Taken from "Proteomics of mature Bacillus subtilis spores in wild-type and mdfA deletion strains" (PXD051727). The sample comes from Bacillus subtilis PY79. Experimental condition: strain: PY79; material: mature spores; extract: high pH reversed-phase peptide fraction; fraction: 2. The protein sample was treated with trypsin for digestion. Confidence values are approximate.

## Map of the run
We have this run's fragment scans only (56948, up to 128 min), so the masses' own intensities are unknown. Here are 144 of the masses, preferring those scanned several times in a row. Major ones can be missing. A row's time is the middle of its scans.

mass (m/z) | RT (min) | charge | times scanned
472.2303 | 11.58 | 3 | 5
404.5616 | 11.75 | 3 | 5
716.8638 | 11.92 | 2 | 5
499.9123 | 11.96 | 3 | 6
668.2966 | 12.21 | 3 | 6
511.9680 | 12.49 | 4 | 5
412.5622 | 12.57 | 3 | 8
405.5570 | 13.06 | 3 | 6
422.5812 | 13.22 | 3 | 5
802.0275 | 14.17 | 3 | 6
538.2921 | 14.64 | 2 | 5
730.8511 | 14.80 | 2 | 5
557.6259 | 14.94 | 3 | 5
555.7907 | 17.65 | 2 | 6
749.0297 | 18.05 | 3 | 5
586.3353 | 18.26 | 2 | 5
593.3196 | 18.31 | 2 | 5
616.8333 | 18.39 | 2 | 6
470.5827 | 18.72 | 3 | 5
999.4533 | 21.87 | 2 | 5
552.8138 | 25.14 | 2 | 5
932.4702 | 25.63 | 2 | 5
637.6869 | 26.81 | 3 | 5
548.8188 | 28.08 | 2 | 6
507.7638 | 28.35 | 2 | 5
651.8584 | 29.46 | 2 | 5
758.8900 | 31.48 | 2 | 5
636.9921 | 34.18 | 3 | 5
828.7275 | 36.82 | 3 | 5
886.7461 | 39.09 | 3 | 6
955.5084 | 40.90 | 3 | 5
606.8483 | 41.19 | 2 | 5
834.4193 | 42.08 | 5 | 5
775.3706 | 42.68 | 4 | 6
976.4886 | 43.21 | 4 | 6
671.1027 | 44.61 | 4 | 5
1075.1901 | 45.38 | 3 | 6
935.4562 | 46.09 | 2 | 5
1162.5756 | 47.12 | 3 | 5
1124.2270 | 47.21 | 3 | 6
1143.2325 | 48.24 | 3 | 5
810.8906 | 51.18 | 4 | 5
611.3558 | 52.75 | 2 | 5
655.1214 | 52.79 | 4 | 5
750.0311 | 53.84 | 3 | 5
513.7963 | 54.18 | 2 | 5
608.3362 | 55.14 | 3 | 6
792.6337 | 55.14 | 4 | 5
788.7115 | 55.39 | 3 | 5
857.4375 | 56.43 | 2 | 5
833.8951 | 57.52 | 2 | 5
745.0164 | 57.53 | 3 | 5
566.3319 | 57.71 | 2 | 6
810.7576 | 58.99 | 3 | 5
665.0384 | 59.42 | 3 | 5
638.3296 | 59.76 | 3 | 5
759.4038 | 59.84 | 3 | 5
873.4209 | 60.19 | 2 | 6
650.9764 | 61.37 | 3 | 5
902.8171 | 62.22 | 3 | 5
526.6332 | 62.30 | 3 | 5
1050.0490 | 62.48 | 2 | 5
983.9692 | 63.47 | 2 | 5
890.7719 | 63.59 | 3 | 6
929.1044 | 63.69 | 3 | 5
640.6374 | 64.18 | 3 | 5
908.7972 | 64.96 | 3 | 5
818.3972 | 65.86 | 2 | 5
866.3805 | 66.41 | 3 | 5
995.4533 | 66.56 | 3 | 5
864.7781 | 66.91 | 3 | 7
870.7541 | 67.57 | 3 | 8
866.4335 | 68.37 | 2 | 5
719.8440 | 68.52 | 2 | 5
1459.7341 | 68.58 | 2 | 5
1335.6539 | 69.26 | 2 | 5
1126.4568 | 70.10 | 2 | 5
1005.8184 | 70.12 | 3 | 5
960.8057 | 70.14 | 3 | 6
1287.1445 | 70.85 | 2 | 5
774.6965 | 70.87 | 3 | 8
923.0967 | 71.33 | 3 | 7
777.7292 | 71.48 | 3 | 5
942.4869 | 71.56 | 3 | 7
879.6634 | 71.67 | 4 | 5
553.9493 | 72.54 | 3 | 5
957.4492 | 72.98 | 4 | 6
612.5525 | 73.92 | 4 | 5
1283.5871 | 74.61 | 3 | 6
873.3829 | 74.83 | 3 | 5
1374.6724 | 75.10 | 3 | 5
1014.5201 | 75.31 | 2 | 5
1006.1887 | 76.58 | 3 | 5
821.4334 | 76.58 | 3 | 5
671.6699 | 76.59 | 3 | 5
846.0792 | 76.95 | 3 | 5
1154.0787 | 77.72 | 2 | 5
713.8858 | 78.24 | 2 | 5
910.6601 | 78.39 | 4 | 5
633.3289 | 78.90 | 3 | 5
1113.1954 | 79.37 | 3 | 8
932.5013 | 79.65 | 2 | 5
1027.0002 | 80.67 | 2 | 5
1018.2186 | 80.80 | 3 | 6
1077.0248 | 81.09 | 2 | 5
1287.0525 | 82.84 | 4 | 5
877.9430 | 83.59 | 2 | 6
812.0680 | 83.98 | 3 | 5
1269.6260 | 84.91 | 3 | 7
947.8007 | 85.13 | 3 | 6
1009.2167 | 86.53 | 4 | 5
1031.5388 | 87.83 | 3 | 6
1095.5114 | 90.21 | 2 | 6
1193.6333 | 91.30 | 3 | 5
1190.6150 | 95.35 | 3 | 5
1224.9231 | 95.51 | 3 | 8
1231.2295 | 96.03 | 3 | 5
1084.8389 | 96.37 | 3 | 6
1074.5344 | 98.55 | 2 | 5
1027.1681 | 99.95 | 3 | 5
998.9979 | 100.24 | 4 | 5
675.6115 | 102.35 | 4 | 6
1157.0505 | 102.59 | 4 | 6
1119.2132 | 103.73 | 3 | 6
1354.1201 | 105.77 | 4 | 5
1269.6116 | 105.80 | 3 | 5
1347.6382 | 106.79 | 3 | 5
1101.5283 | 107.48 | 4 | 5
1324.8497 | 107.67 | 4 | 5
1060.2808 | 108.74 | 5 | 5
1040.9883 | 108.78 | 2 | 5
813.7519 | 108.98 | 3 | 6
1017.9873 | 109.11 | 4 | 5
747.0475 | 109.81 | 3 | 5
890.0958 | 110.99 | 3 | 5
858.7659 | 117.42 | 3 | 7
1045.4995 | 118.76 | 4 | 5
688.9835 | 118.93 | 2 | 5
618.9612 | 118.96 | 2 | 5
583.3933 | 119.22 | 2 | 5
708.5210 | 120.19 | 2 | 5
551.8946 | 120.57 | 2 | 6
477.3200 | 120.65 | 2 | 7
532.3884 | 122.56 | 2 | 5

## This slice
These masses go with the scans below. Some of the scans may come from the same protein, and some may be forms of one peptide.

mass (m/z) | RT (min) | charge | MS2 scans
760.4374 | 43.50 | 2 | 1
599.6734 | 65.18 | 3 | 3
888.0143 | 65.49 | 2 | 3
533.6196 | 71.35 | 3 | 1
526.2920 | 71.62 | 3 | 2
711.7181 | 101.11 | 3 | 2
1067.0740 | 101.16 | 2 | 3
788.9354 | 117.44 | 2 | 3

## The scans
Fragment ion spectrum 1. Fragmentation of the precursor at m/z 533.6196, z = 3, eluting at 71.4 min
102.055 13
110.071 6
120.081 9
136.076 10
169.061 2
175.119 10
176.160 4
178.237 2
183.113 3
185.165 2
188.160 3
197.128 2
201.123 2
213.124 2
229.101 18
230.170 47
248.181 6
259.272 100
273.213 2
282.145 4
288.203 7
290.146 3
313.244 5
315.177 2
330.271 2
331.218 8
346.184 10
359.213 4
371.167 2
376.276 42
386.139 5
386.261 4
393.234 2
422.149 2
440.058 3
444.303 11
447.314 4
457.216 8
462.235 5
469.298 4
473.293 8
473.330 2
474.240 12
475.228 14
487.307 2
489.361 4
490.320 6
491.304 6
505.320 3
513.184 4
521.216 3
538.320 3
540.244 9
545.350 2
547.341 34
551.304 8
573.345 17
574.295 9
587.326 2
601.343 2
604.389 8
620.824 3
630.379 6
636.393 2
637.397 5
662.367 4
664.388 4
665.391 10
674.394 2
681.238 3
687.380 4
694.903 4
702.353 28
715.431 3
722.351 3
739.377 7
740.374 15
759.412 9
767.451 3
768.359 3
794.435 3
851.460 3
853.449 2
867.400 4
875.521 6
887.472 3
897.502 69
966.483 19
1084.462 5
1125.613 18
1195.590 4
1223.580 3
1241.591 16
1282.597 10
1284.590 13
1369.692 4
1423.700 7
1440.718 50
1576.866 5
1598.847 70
Peak labels:
m/z 376.276: y1
m/z 897.502: y5
m/z 1125.613: y7
m/z 620.824: y8++
m/z 359.213: b1
m/z 474.240: b2
m/z 587.326: b3
m/z 702.353: b4
m/z 1223.580: b8
m/z 331.218: a1
m/z 1195.590: a8
m/z 1598.847: precursor
m/z 102.055: imm E
m/z 230.170: intact tag
Proposed sequence: [+229.1629]-EDLDWAIEK[+229.1629] and a sodium ion in place of a proton (+21.982 Da), position not fixed by the fragments
Est. probability: 0.90
Next best: -
From: Ornithine aminotransferase (rocD, P38021)

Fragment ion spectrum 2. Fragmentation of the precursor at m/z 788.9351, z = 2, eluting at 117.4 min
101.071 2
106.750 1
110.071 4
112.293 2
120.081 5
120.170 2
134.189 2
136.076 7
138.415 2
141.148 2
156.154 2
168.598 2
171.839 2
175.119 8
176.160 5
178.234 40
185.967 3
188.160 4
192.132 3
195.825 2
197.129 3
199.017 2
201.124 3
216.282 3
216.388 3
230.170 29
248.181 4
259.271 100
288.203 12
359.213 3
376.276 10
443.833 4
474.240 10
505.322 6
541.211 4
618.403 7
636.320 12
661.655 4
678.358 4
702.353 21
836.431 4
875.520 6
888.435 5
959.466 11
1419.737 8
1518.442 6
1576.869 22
Against scan 1, the neutral mass is about 21.98 Da lighter. Shared peaks include scan 1's b1, b2, b4 and y1. Shifted by that mass: that scan's y5 to 875.520.
Peak labels:
m/z 376.276: y1
m/z 505.322: y2
m/z 618.403: y3
m/z 875.520: y5
m/z 359.213: b1
m/z 474.240: b2
m/z 702.353: b4
m/z 888.435: b5
m/z 959.466: b6
m/z 1576.869: precursor
m/z 230.170: intact tag
Proposed sequence: [+229.1629]-EDLDWAIEK[+229.1629]
Est. probability: 0.99
Next best: -
From: Ornithine aminotransferase (rocD, P38021)

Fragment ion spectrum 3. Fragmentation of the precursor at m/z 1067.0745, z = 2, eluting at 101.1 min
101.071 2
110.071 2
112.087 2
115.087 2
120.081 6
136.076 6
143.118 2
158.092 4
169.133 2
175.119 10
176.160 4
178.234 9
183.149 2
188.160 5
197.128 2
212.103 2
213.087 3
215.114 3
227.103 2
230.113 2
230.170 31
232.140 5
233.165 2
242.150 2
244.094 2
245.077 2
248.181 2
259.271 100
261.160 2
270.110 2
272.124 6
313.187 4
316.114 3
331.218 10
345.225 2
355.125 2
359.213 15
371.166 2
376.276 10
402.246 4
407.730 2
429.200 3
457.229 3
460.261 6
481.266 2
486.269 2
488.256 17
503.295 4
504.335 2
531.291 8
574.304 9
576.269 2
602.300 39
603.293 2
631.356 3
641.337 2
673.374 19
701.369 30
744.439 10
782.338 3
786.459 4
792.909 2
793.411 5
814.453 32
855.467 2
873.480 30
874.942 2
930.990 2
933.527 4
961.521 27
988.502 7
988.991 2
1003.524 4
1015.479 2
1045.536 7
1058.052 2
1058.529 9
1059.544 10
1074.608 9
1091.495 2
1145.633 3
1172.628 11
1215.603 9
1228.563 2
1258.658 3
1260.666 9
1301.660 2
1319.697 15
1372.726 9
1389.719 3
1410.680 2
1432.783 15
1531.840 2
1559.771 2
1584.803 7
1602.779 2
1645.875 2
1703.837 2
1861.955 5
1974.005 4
Peak labels:
m/z 175.119: y1
m/z 232.140: y2
m/z 345.225: y3
m/z 402.246: y4
m/z 503.295: y5
m/z 631.356: y6
m/z 744.439: y7
m/z 873.480: y8
m/z 988.502: y9
m/z 1059.544: y10
m/z 1172.628: y11
m/z 1319.697: y12
m/z 1432.783: y13
m/z 1531.840: y14
m/z 359.213: b1
m/z 488.256: b2
m/z 602.300: b3
m/z 701.369: b4
m/z 814.453: b5
m/z 961.521: b6
m/z 1074.608: b7
m/z 1145.633: b8
m/z 1260.666: b9
m/z 1389.719: b10
m/z 158.092: y1-NH3
m/z 215.114: y2-NH3
m/z 486.269: y5-NH3
m/z 855.467: y8-H2O
m/z 331.218: a1
m/z 460.261: a2
m/z 574.304: a3
m/z 673.374: a4
m/z 786.459: a5
m/z 933.527: a6
m/z 212.103: int. QT-H2O
m/z 230.113: int. QT
m/z 233.165: int. LF-CO
m/z 242.150: int. IQ
m/z 244.094: int. EN
m/z 245.077: int. DE
m/z 261.160: int. LF
m/z 316.114: int. ADE
m/z 429.200: int. IADE
m/z 101.071: imm Q
m/z 112.087: imm R-NH3
m/z 120.081: imm F
m/z 230.170: intact tag
Proposed sequence: [+229.1629]-EENVLFIADEIQTGLGR
Est. probability: 0.99
Next best: -
From: Ornithine aminotransferase (rocD, P38021)

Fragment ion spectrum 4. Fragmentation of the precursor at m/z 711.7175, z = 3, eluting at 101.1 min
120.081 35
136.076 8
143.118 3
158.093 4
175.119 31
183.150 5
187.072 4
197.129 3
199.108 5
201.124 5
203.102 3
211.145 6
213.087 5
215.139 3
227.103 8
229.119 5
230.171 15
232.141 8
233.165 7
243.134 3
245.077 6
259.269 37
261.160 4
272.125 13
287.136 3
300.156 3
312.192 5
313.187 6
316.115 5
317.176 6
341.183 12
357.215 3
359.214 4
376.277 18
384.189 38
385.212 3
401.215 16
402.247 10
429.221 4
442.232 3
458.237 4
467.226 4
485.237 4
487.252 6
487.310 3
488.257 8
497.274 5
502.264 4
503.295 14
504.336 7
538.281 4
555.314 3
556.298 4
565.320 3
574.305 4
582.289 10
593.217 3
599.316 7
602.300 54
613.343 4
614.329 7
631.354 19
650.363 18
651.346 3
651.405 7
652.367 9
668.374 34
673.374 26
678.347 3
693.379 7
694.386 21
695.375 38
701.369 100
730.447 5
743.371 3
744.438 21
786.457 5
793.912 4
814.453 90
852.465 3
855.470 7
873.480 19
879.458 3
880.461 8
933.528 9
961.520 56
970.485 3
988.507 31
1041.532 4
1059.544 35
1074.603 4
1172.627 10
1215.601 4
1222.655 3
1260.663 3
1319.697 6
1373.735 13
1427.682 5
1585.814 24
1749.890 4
The same neutral mass as scan 3, in a different charge state and at about the same time. Shared peaks include that scan's y5, y6, y7, y8, y9, y10, y11 and y12.
Peak labels:
m/z 175.119: y1
m/z 232.141: y2
m/z 402.247: y4
m/z 503.295: y5
m/z 631.354: y6
m/z 744.438: y7
m/z 873.480: y8
m/z 988.507: y9
m/z 1059.544: y10
m/z 1172.627: y11
m/z 1319.697: y12
m/z 359.214: b1
m/z 488.257: b2
m/z 602.300: b3
m/z 701.369: b4
m/z 814.453: b5
m/z 961.520: b6
m/z 1074.603: b7
m/z 1260.663: b9
m/z 158.093: y1-NH3
m/z 613.343: y6-H2O
m/z 614.329: y6-NH3
m/z 855.470: y8-H2O
m/z 1041.532: y10-H2O
m/z 651.346: y12-H2O++
m/z 879.458: y16-NH3++
m/z 574.305: a3
m/z 673.374: a4
m/z 786.457: a5
m/z 933.528: a6
m/z 187.072: int. AD
m/z 215.139: int. EI-CO
m/z 233.165: int. LF-CO
m/z 243.134: int. EI
m/z 245.077: int. DE
m/z 261.160: int. LF
m/z 287.136: int. QTG
m/z 300.156: int. IAD
m/z 316.115: int. ADE
m/z 120.081: imm F
m/z 230.171: intact tag
Proposed sequence: [+229.1629]-EENVLFIADEIQTGLGR
Est. probability: 0.99
Next best: -
From: Ornithine aminotransferase (rocD, P38021)

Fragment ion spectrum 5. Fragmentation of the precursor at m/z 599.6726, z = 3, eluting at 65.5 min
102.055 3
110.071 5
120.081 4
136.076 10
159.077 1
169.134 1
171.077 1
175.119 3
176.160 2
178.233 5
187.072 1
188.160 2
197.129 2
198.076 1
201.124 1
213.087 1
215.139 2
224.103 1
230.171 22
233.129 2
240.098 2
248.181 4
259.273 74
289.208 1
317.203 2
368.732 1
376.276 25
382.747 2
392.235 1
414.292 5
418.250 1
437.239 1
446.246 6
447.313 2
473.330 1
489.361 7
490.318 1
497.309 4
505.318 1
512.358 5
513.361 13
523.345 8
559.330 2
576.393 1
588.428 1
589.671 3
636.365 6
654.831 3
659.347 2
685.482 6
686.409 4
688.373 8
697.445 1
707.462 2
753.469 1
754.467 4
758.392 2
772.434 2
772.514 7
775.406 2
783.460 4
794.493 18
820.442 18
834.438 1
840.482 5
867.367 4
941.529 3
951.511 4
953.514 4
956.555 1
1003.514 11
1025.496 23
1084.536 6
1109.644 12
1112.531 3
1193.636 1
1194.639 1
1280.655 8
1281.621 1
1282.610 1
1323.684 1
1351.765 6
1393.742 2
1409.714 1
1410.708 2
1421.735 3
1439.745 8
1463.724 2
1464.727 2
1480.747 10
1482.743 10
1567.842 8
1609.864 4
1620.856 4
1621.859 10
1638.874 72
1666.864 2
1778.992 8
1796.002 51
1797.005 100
Peak labels:
m/z 376.276: y1
m/z 489.361: y2
m/z 588.428: y3
m/z 685.482: y4
m/z 772.514: y5
m/z 1109.644: y8
m/z 1351.765: y10
m/z 317.203: b1
m/z 446.246: b2
m/z 559.330: b3
m/z 688.373: b4
m/z 775.406: b5
m/z 1025.496: b7
m/z 1112.531: b8
m/z 1421.735: b11
m/z 289.208: a1
m/z 418.250: a2
m/z 1084.536: a8
m/z 1393.742: a11
m/z 1797.005: precursor
m/z 102.055: imm E
m/z 230.171: intact tag
Proposed sequence: [+229.1629]-SELESIDSPVIK[+229.1629] and a sodium ion in place of a proton (+21.982 Da), position not fixed by the fragments
Est. probability: 0.90
Next best: -
From: Ornithine aminotransferase (rocD, P38021)

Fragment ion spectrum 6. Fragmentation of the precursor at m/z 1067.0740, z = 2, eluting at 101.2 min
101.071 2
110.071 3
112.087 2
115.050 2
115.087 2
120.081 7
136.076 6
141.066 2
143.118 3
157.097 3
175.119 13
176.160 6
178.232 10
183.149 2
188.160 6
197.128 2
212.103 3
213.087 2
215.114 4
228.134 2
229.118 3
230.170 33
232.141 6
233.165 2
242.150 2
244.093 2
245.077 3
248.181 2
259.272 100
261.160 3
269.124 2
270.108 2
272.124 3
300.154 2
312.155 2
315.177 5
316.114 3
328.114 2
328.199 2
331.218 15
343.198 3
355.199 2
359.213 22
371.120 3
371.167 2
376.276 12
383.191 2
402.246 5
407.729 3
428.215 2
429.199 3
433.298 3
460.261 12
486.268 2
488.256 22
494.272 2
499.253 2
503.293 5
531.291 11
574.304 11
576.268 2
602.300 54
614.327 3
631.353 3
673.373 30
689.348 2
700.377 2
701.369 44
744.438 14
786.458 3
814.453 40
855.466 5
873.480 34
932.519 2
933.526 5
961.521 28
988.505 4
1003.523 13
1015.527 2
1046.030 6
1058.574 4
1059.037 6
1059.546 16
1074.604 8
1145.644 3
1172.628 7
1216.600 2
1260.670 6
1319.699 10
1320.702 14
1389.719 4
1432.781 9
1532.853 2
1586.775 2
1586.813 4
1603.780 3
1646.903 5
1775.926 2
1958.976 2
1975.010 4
The same precursor as scan 3 and at about the same time. The peaks in common include that scan's y6, y7, y8, y9, y10, y11, y12 and y13.
Peak labels:
m/z 175.119: y1
m/z 232.141: y2
m/z 402.246: y4
m/z 503.293: y5
m/z 631.353: y6
m/z 744.438: y7
m/z 873.480: y8
m/z 988.505: y9
m/z 1059.546: y10
m/z 1172.628: y11
m/z 1319.699: y12
m/z 1432.781: y13
m/z 359.213: b1
m/z 488.256: b2
m/z 602.300: b3
m/z 701.369: b4
m/z 814.453: b5
m/z 961.521: b6
m/z 1074.604: b7
m/z 1145.644: b8
m/z 1260.670: b9
m/z 1389.719: b10
m/z 215.114: y2-NH3
m/z 328.199: y3-NH3
m/z 486.268: y5-NH3
m/z 614.327: y6-NH3
m/z 855.466: y8-H2O
m/z 331.218: a1
m/z 460.261: a2
m/z 574.304: a3
m/z 673.373: a4
m/z 786.458: a5
m/z 933.526: a6
m/z 228.134: int. GLG
m/z 233.165: int. LF-CO
m/z 242.150: int. IQ
m/z 244.093: int. EN
m/z 245.077: int. DE
m/z 261.160: int. LF
m/z 300.154: int. IAD
m/z 316.114: int. ADE
m/z 343.198: int. IQT
m/z 429.199: int. IADE
m/z 101.071: imm Q
m/z 112.087: imm R-NH3
m/z 120.081: imm F
m/z 230.170: intact tag
m/z 1320.702: y12 13C
Proposed sequence: [+229.1629]-EENVLFIADEIQTGLGR
Est. probability: 0.99
Next best: -
From: Ornithine aminotransferase (rocD, P38021)

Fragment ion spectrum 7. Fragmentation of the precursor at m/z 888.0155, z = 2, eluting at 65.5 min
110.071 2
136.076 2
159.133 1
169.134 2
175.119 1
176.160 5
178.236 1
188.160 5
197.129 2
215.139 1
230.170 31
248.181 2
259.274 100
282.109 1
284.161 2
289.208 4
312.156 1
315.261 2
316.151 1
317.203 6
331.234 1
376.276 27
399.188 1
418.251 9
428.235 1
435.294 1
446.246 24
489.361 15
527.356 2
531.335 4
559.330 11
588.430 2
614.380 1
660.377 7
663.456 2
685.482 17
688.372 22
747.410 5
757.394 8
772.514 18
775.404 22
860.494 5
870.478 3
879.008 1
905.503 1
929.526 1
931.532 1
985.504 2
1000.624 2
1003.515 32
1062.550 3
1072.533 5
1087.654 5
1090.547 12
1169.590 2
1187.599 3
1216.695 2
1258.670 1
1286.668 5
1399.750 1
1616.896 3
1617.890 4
Against scan 5, this peptide measures about 21.98 Da lighter. Recurring here: scan 5's b3, b4, b5, y1, y2, y3, y4 and y5. Moved by the same mass: scan 5's b7 to 1003.515, b8 to 1090.547, b11 to 1399.750, y8 to 1087.654.
Peak labels:
m/z 376.276: y1
m/z 489.361: y2
m/z 588.430: y3
m/z 685.482: y4
m/z 772.514: y5
m/z 1000.624: y7
m/z 1087.654: y8
m/z 1216.695: y9
m/z 317.203: b1
m/z 446.246: b2
m/z 559.330: b3
m/z 688.372: b4
m/z 775.404: b5
m/z 1003.515: b7
m/z 1090.547: b8
m/z 1187.599: b9
m/z 1286.668: b10
m/z 1399.750: b11
m/z 428.235: b2-H2O
m/z 757.394: b5-H2O
m/z 870.478: b6-H2O
m/z 985.504: b7-H2O
m/z 1072.533: b8-H2O
m/z 1169.590: b9-H2O
m/z 289.208: a1
m/z 418.251: a2
m/z 531.335: a3
m/z 660.377: a4
m/z 747.410: a5
m/z 1062.550: a8
m/z 1258.670: a10
m/z 879.008: precursor-H2O++
m/z 169.134: int. PV-CO
m/z 197.129: int. PV
m/z 284.161: int. SPV
m/z 316.151: int. SID
m/z 399.188: int. DSPV
m/z 230.170: intact tag
Proposed sequence: [+229.1629]-SELESIDSPVIK[+229.1629]
Est. probability: 0.99
Next best: -
From: Ornithine aminotransferase (rocD, P38021)

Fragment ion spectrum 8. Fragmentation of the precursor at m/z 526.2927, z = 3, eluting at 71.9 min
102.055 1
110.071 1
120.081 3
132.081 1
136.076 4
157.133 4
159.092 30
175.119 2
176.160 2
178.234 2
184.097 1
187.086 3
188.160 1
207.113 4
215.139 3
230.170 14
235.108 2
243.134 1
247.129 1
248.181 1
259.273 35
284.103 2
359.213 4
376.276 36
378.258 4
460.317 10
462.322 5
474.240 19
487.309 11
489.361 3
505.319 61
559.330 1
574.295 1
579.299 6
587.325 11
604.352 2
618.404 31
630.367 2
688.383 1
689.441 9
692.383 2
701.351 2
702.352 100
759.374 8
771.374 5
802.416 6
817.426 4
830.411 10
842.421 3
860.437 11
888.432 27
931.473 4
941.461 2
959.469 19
Same neutral mass as scan 2, at another charge, but 46 min earlier. Recurring here: that scan's b1, b2, b4, b5, b6, y1, y2 and y3.
Peak labels:
m/z 376.276: y1
m/z 505.319: y2
m/z 618.404: y3
m/z 689.441: y4
m/z 359.213: b1
m/z 474.240: b2
m/z 587.325: b3
m/z 702.352: b4
m/z 888.432: b5
m/z 959.469: b6
m/z 487.309: y2-H2O
m/z 941.461: b6-H2O
m/z 559.330: a3
m/z 860.437: a5
m/z 931.473: a6
m/z 215.139: int. IE-CO
m/z 243.134: int. IE
m/z 102.055: imm E
m/z 159.092: imm W
m/z 230.170: intact tag
Proposed sequence: [+229.1629]-EDLDWAIEK[+229.1629]
Est. probability: 0.99
Next best: -
From: Ornithine aminotransferase (rocD, P38021)

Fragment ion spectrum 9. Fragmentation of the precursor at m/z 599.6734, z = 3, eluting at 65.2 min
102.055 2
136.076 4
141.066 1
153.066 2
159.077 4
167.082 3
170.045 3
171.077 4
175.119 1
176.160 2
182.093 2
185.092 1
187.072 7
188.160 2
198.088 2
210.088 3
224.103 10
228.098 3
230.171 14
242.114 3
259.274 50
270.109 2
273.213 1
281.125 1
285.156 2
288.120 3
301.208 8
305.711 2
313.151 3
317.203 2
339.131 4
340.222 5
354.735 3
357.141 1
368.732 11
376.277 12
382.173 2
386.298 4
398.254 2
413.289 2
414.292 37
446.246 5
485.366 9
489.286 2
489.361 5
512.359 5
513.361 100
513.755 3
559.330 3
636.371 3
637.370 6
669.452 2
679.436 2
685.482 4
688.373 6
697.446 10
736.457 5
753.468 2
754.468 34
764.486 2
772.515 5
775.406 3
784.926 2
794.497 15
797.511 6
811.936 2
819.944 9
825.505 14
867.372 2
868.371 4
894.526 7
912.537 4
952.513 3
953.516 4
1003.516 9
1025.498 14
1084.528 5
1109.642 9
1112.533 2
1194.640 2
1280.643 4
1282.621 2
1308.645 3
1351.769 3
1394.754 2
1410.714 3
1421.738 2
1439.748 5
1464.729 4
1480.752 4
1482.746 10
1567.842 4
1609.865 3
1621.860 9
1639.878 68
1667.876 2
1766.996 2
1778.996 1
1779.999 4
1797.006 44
Peak labels:
m/z 376.277: y1
m/z 489.361: y2
m/z 685.482: y4
m/z 772.515: y5
m/z 1109.642: y8
m/z 1351.769: y10
m/z 317.203: b1
m/z 446.246: b2
m/z 559.330: b3
m/z 688.373: b4
m/z 775.406: b5
m/z 1025.498: b7
m/z 1112.533: b8
m/z 1308.645: b10
m/z 1421.738: b11
m/z 1797.006: precursor
m/z 102.055: imm E
m/z 230.171: intact tag
Proposed sequence: [+229.1629]-SELESIDSPVIK[+229.1629] + a sodium ion in place of a proton (+21.982 Da) (site open)
Est. probability: 0.40
Next best: -
From: Ornithine aminotransferase (rocD, P38021), if the peptide is right

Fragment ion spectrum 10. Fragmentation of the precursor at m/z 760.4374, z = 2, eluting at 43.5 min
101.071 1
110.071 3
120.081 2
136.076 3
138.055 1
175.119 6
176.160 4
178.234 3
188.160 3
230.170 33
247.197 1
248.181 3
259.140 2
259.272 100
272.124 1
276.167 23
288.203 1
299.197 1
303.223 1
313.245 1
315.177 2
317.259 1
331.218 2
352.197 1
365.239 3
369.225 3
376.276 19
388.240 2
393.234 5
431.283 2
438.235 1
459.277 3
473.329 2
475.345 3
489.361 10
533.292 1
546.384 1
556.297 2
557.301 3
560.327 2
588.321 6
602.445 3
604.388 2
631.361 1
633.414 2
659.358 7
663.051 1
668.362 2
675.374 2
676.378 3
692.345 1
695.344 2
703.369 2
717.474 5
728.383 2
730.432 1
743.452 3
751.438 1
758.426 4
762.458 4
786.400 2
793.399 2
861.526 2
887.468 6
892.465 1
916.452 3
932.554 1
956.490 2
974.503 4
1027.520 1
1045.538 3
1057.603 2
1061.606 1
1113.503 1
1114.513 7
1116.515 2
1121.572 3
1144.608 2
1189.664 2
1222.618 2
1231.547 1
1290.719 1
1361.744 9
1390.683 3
Peak labels:
m/z 376.276: y1
m/z 475.345: y2
m/z 546.384: y3
m/z 633.414: y4
m/z 762.458: y5
m/z 861.526: y6
m/z 932.554: y7
m/z 1061.606: y8
m/z 1189.664: y10
m/z 331.218: b1
m/z 388.240: b2
m/z 459.277: b3
m/z 588.321: b4
m/z 659.358: b5
m/z 758.426: b6
m/z 887.468: b7
m/z 974.503: b8
m/z 1045.538: b9
m/z 1144.608: b10
m/z 956.490: b8-H2O
m/z 1027.520: b9-H2O
m/z 303.223: a1
m/z 431.283: a3
m/z 560.327: a4
m/z 631.361: a5
m/z 730.432: a6
m/z 751.438: precursor-H2O++
m/z 272.124: int. AEA
m/z 230.170: intact tag
Proposed sequence: [+229.1629]-TGAEAVESAVK[+229.1629]
Est. probability: 0.99
Next best: -
From: Ornithine aminotransferase (rocD, P38021)

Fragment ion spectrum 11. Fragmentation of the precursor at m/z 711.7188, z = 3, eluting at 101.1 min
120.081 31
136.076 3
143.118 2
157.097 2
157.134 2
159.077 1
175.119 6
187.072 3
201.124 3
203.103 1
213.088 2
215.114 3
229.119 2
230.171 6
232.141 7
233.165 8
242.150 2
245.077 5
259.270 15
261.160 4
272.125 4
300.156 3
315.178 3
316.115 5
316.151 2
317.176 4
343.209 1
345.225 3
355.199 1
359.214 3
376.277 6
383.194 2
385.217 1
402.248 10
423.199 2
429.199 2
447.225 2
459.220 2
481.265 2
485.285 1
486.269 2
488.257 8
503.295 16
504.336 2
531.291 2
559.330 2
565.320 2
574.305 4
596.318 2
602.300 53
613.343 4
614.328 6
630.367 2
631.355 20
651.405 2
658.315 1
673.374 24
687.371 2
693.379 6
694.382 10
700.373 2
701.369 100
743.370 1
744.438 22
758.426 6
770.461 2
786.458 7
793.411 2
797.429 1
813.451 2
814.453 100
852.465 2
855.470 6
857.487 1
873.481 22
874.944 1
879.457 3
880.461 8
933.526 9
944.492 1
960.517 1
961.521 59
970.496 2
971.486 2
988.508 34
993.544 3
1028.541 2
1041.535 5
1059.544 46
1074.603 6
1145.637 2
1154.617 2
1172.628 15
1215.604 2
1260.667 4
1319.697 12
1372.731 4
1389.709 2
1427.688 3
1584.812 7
The same neutral mass as scan 3, in a different charge state and at about the same time. The peaks in common include that scan's y5, y6, y7, y8, y9, y10, y11 and y12.
Peak labels:
m/z 175.119: y1
m/z 232.141: y2
m/z 345.225: y3
m/z 402.248: y4
m/z 503.295: y5
m/z 631.355: y6
m/z 744.438: y7
m/z 873.481: y8
m/z 988.508: y9
m/z 1059.544: y10
m/z 1172.628: y11
m/z 1319.697: y12
m/z 359.214: b1
m/z 488.257: b2
m/z 602.300: b3
m/z 701.369: b4
m/z 814.453: b5
m/z 961.521: b6
m/z 1074.603: b7
m/z 1145.637: b8
m/z 1260.667: b9
m/z 1389.709: b10
m/z 215.114: y2-NH3
m/z 385.217: y4-NH3
m/z 485.285: y5-H2O
m/z 486.269: y5-NH3
m/z 613.343: y6-H2O
m/z 614.328: y6-NH3
m/z 855.470: y8-H2O
m/z 970.496: y9-H2O
m/z 971.486: y9-NH3
m/z 1041.535: y10-H2O
m/z 1154.617: y11-H2O
m/z 879.457: y16-NH3++
m/z 797.429: b5-NH3
m/z 944.492: b6-NH3
m/z 574.305: a3
m/z 673.374: a4
m/z 786.458: a5
m/z 933.526: a6
m/z 159.077: int. TG
m/z 187.072: int. AD
m/z 233.165: int. LF-CO
m/z 242.150: int. IQ
m/z 245.077: int. DE
m/z 261.160: int. LF
m/z 300.156: int. IAD
m/z 316.115: int. ADE
m/z 429.199: int. IADE
m/z 447.225: int. FIAD
m/z 120.081: imm F
m/z 230.171: intact tag
Proposed sequence: [+229.1629]-EENVLFIADEIQTGLGR
Est. probability: 0.99
Next best: -
From: Ornithine aminotransferase (rocD, P38021)

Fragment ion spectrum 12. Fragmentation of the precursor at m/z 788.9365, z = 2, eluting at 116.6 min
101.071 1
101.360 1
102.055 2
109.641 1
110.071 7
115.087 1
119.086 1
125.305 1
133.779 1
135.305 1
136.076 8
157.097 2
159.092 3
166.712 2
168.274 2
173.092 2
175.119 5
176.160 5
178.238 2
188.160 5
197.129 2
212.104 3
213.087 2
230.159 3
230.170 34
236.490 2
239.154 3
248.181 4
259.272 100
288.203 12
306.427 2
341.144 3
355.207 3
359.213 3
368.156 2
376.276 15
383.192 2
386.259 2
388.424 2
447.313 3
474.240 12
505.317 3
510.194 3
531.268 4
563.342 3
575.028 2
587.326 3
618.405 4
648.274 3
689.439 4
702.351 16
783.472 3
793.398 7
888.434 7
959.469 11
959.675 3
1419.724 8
Same neutral mass as scan 8, in a different charge state, but 45 min later. Shared peaks include that scan's b3, b4, b5, b6, y1, y2, y3 and y4.
Peak labels:
m/z 376.276: y1
m/z 505.317: y2
m/z 618.405: y3
m/z 689.439: y4
m/z 359.213: b1
m/z 474.240: b2
m/z 587.326: b3
m/z 702.351: b4
m/z 888.434: b5
m/z 959.469: b6
m/z 102.055: imm E
m/z 159.092: imm W
m/z 230.170: intact tag
Proposed sequence: [+229.1629]-EDLDWAIEK[+229.1629]
Est. probability: 0.99
Next best: -
From: Ornithine aminotransferase (rocD, P38021)

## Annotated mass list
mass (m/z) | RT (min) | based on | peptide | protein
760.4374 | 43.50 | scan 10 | [+229.1629]-TGAEAVESAVK[+229.1629] | rocD
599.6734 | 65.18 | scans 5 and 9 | [+229.1629]-SELESIDSPVIK[+229.1629] with a sodium ion in place of a proton (+21.982 Da) (unlocalised) | rocD
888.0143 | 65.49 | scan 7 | [+229.1629]-SELESIDSPVIK[+229.1629] | rocD
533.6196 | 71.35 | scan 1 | [+229.1629]-EDLDWAIEK[+229.1629] plus a sodium ion in place of a proton (+21.982 Da), site not determined | rocD
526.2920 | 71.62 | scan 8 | [+229.1629]-EDLDWAIEK[+229.1629] | rocD
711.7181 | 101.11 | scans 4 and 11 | [+229.1629]-EENVLFIADEIQTGLGR | rocD
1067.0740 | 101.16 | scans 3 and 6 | [+229.1629]-EENVLFIADEIQTGLGR | rocD
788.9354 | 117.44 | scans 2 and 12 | [+229.1629]-EDLDWAIEK[+229.1629] | rocD

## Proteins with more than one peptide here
- Scans 1, 2, 3, 4, 5, 6, 7, 8, 10, 11 and 12: 4 peptides of Ornithine aminotransferase (rocD, P38021). These scans cover residues 108-118, 221-237, 324-335 and 385-393 of its 401 residues. Scan 9 may belong here too.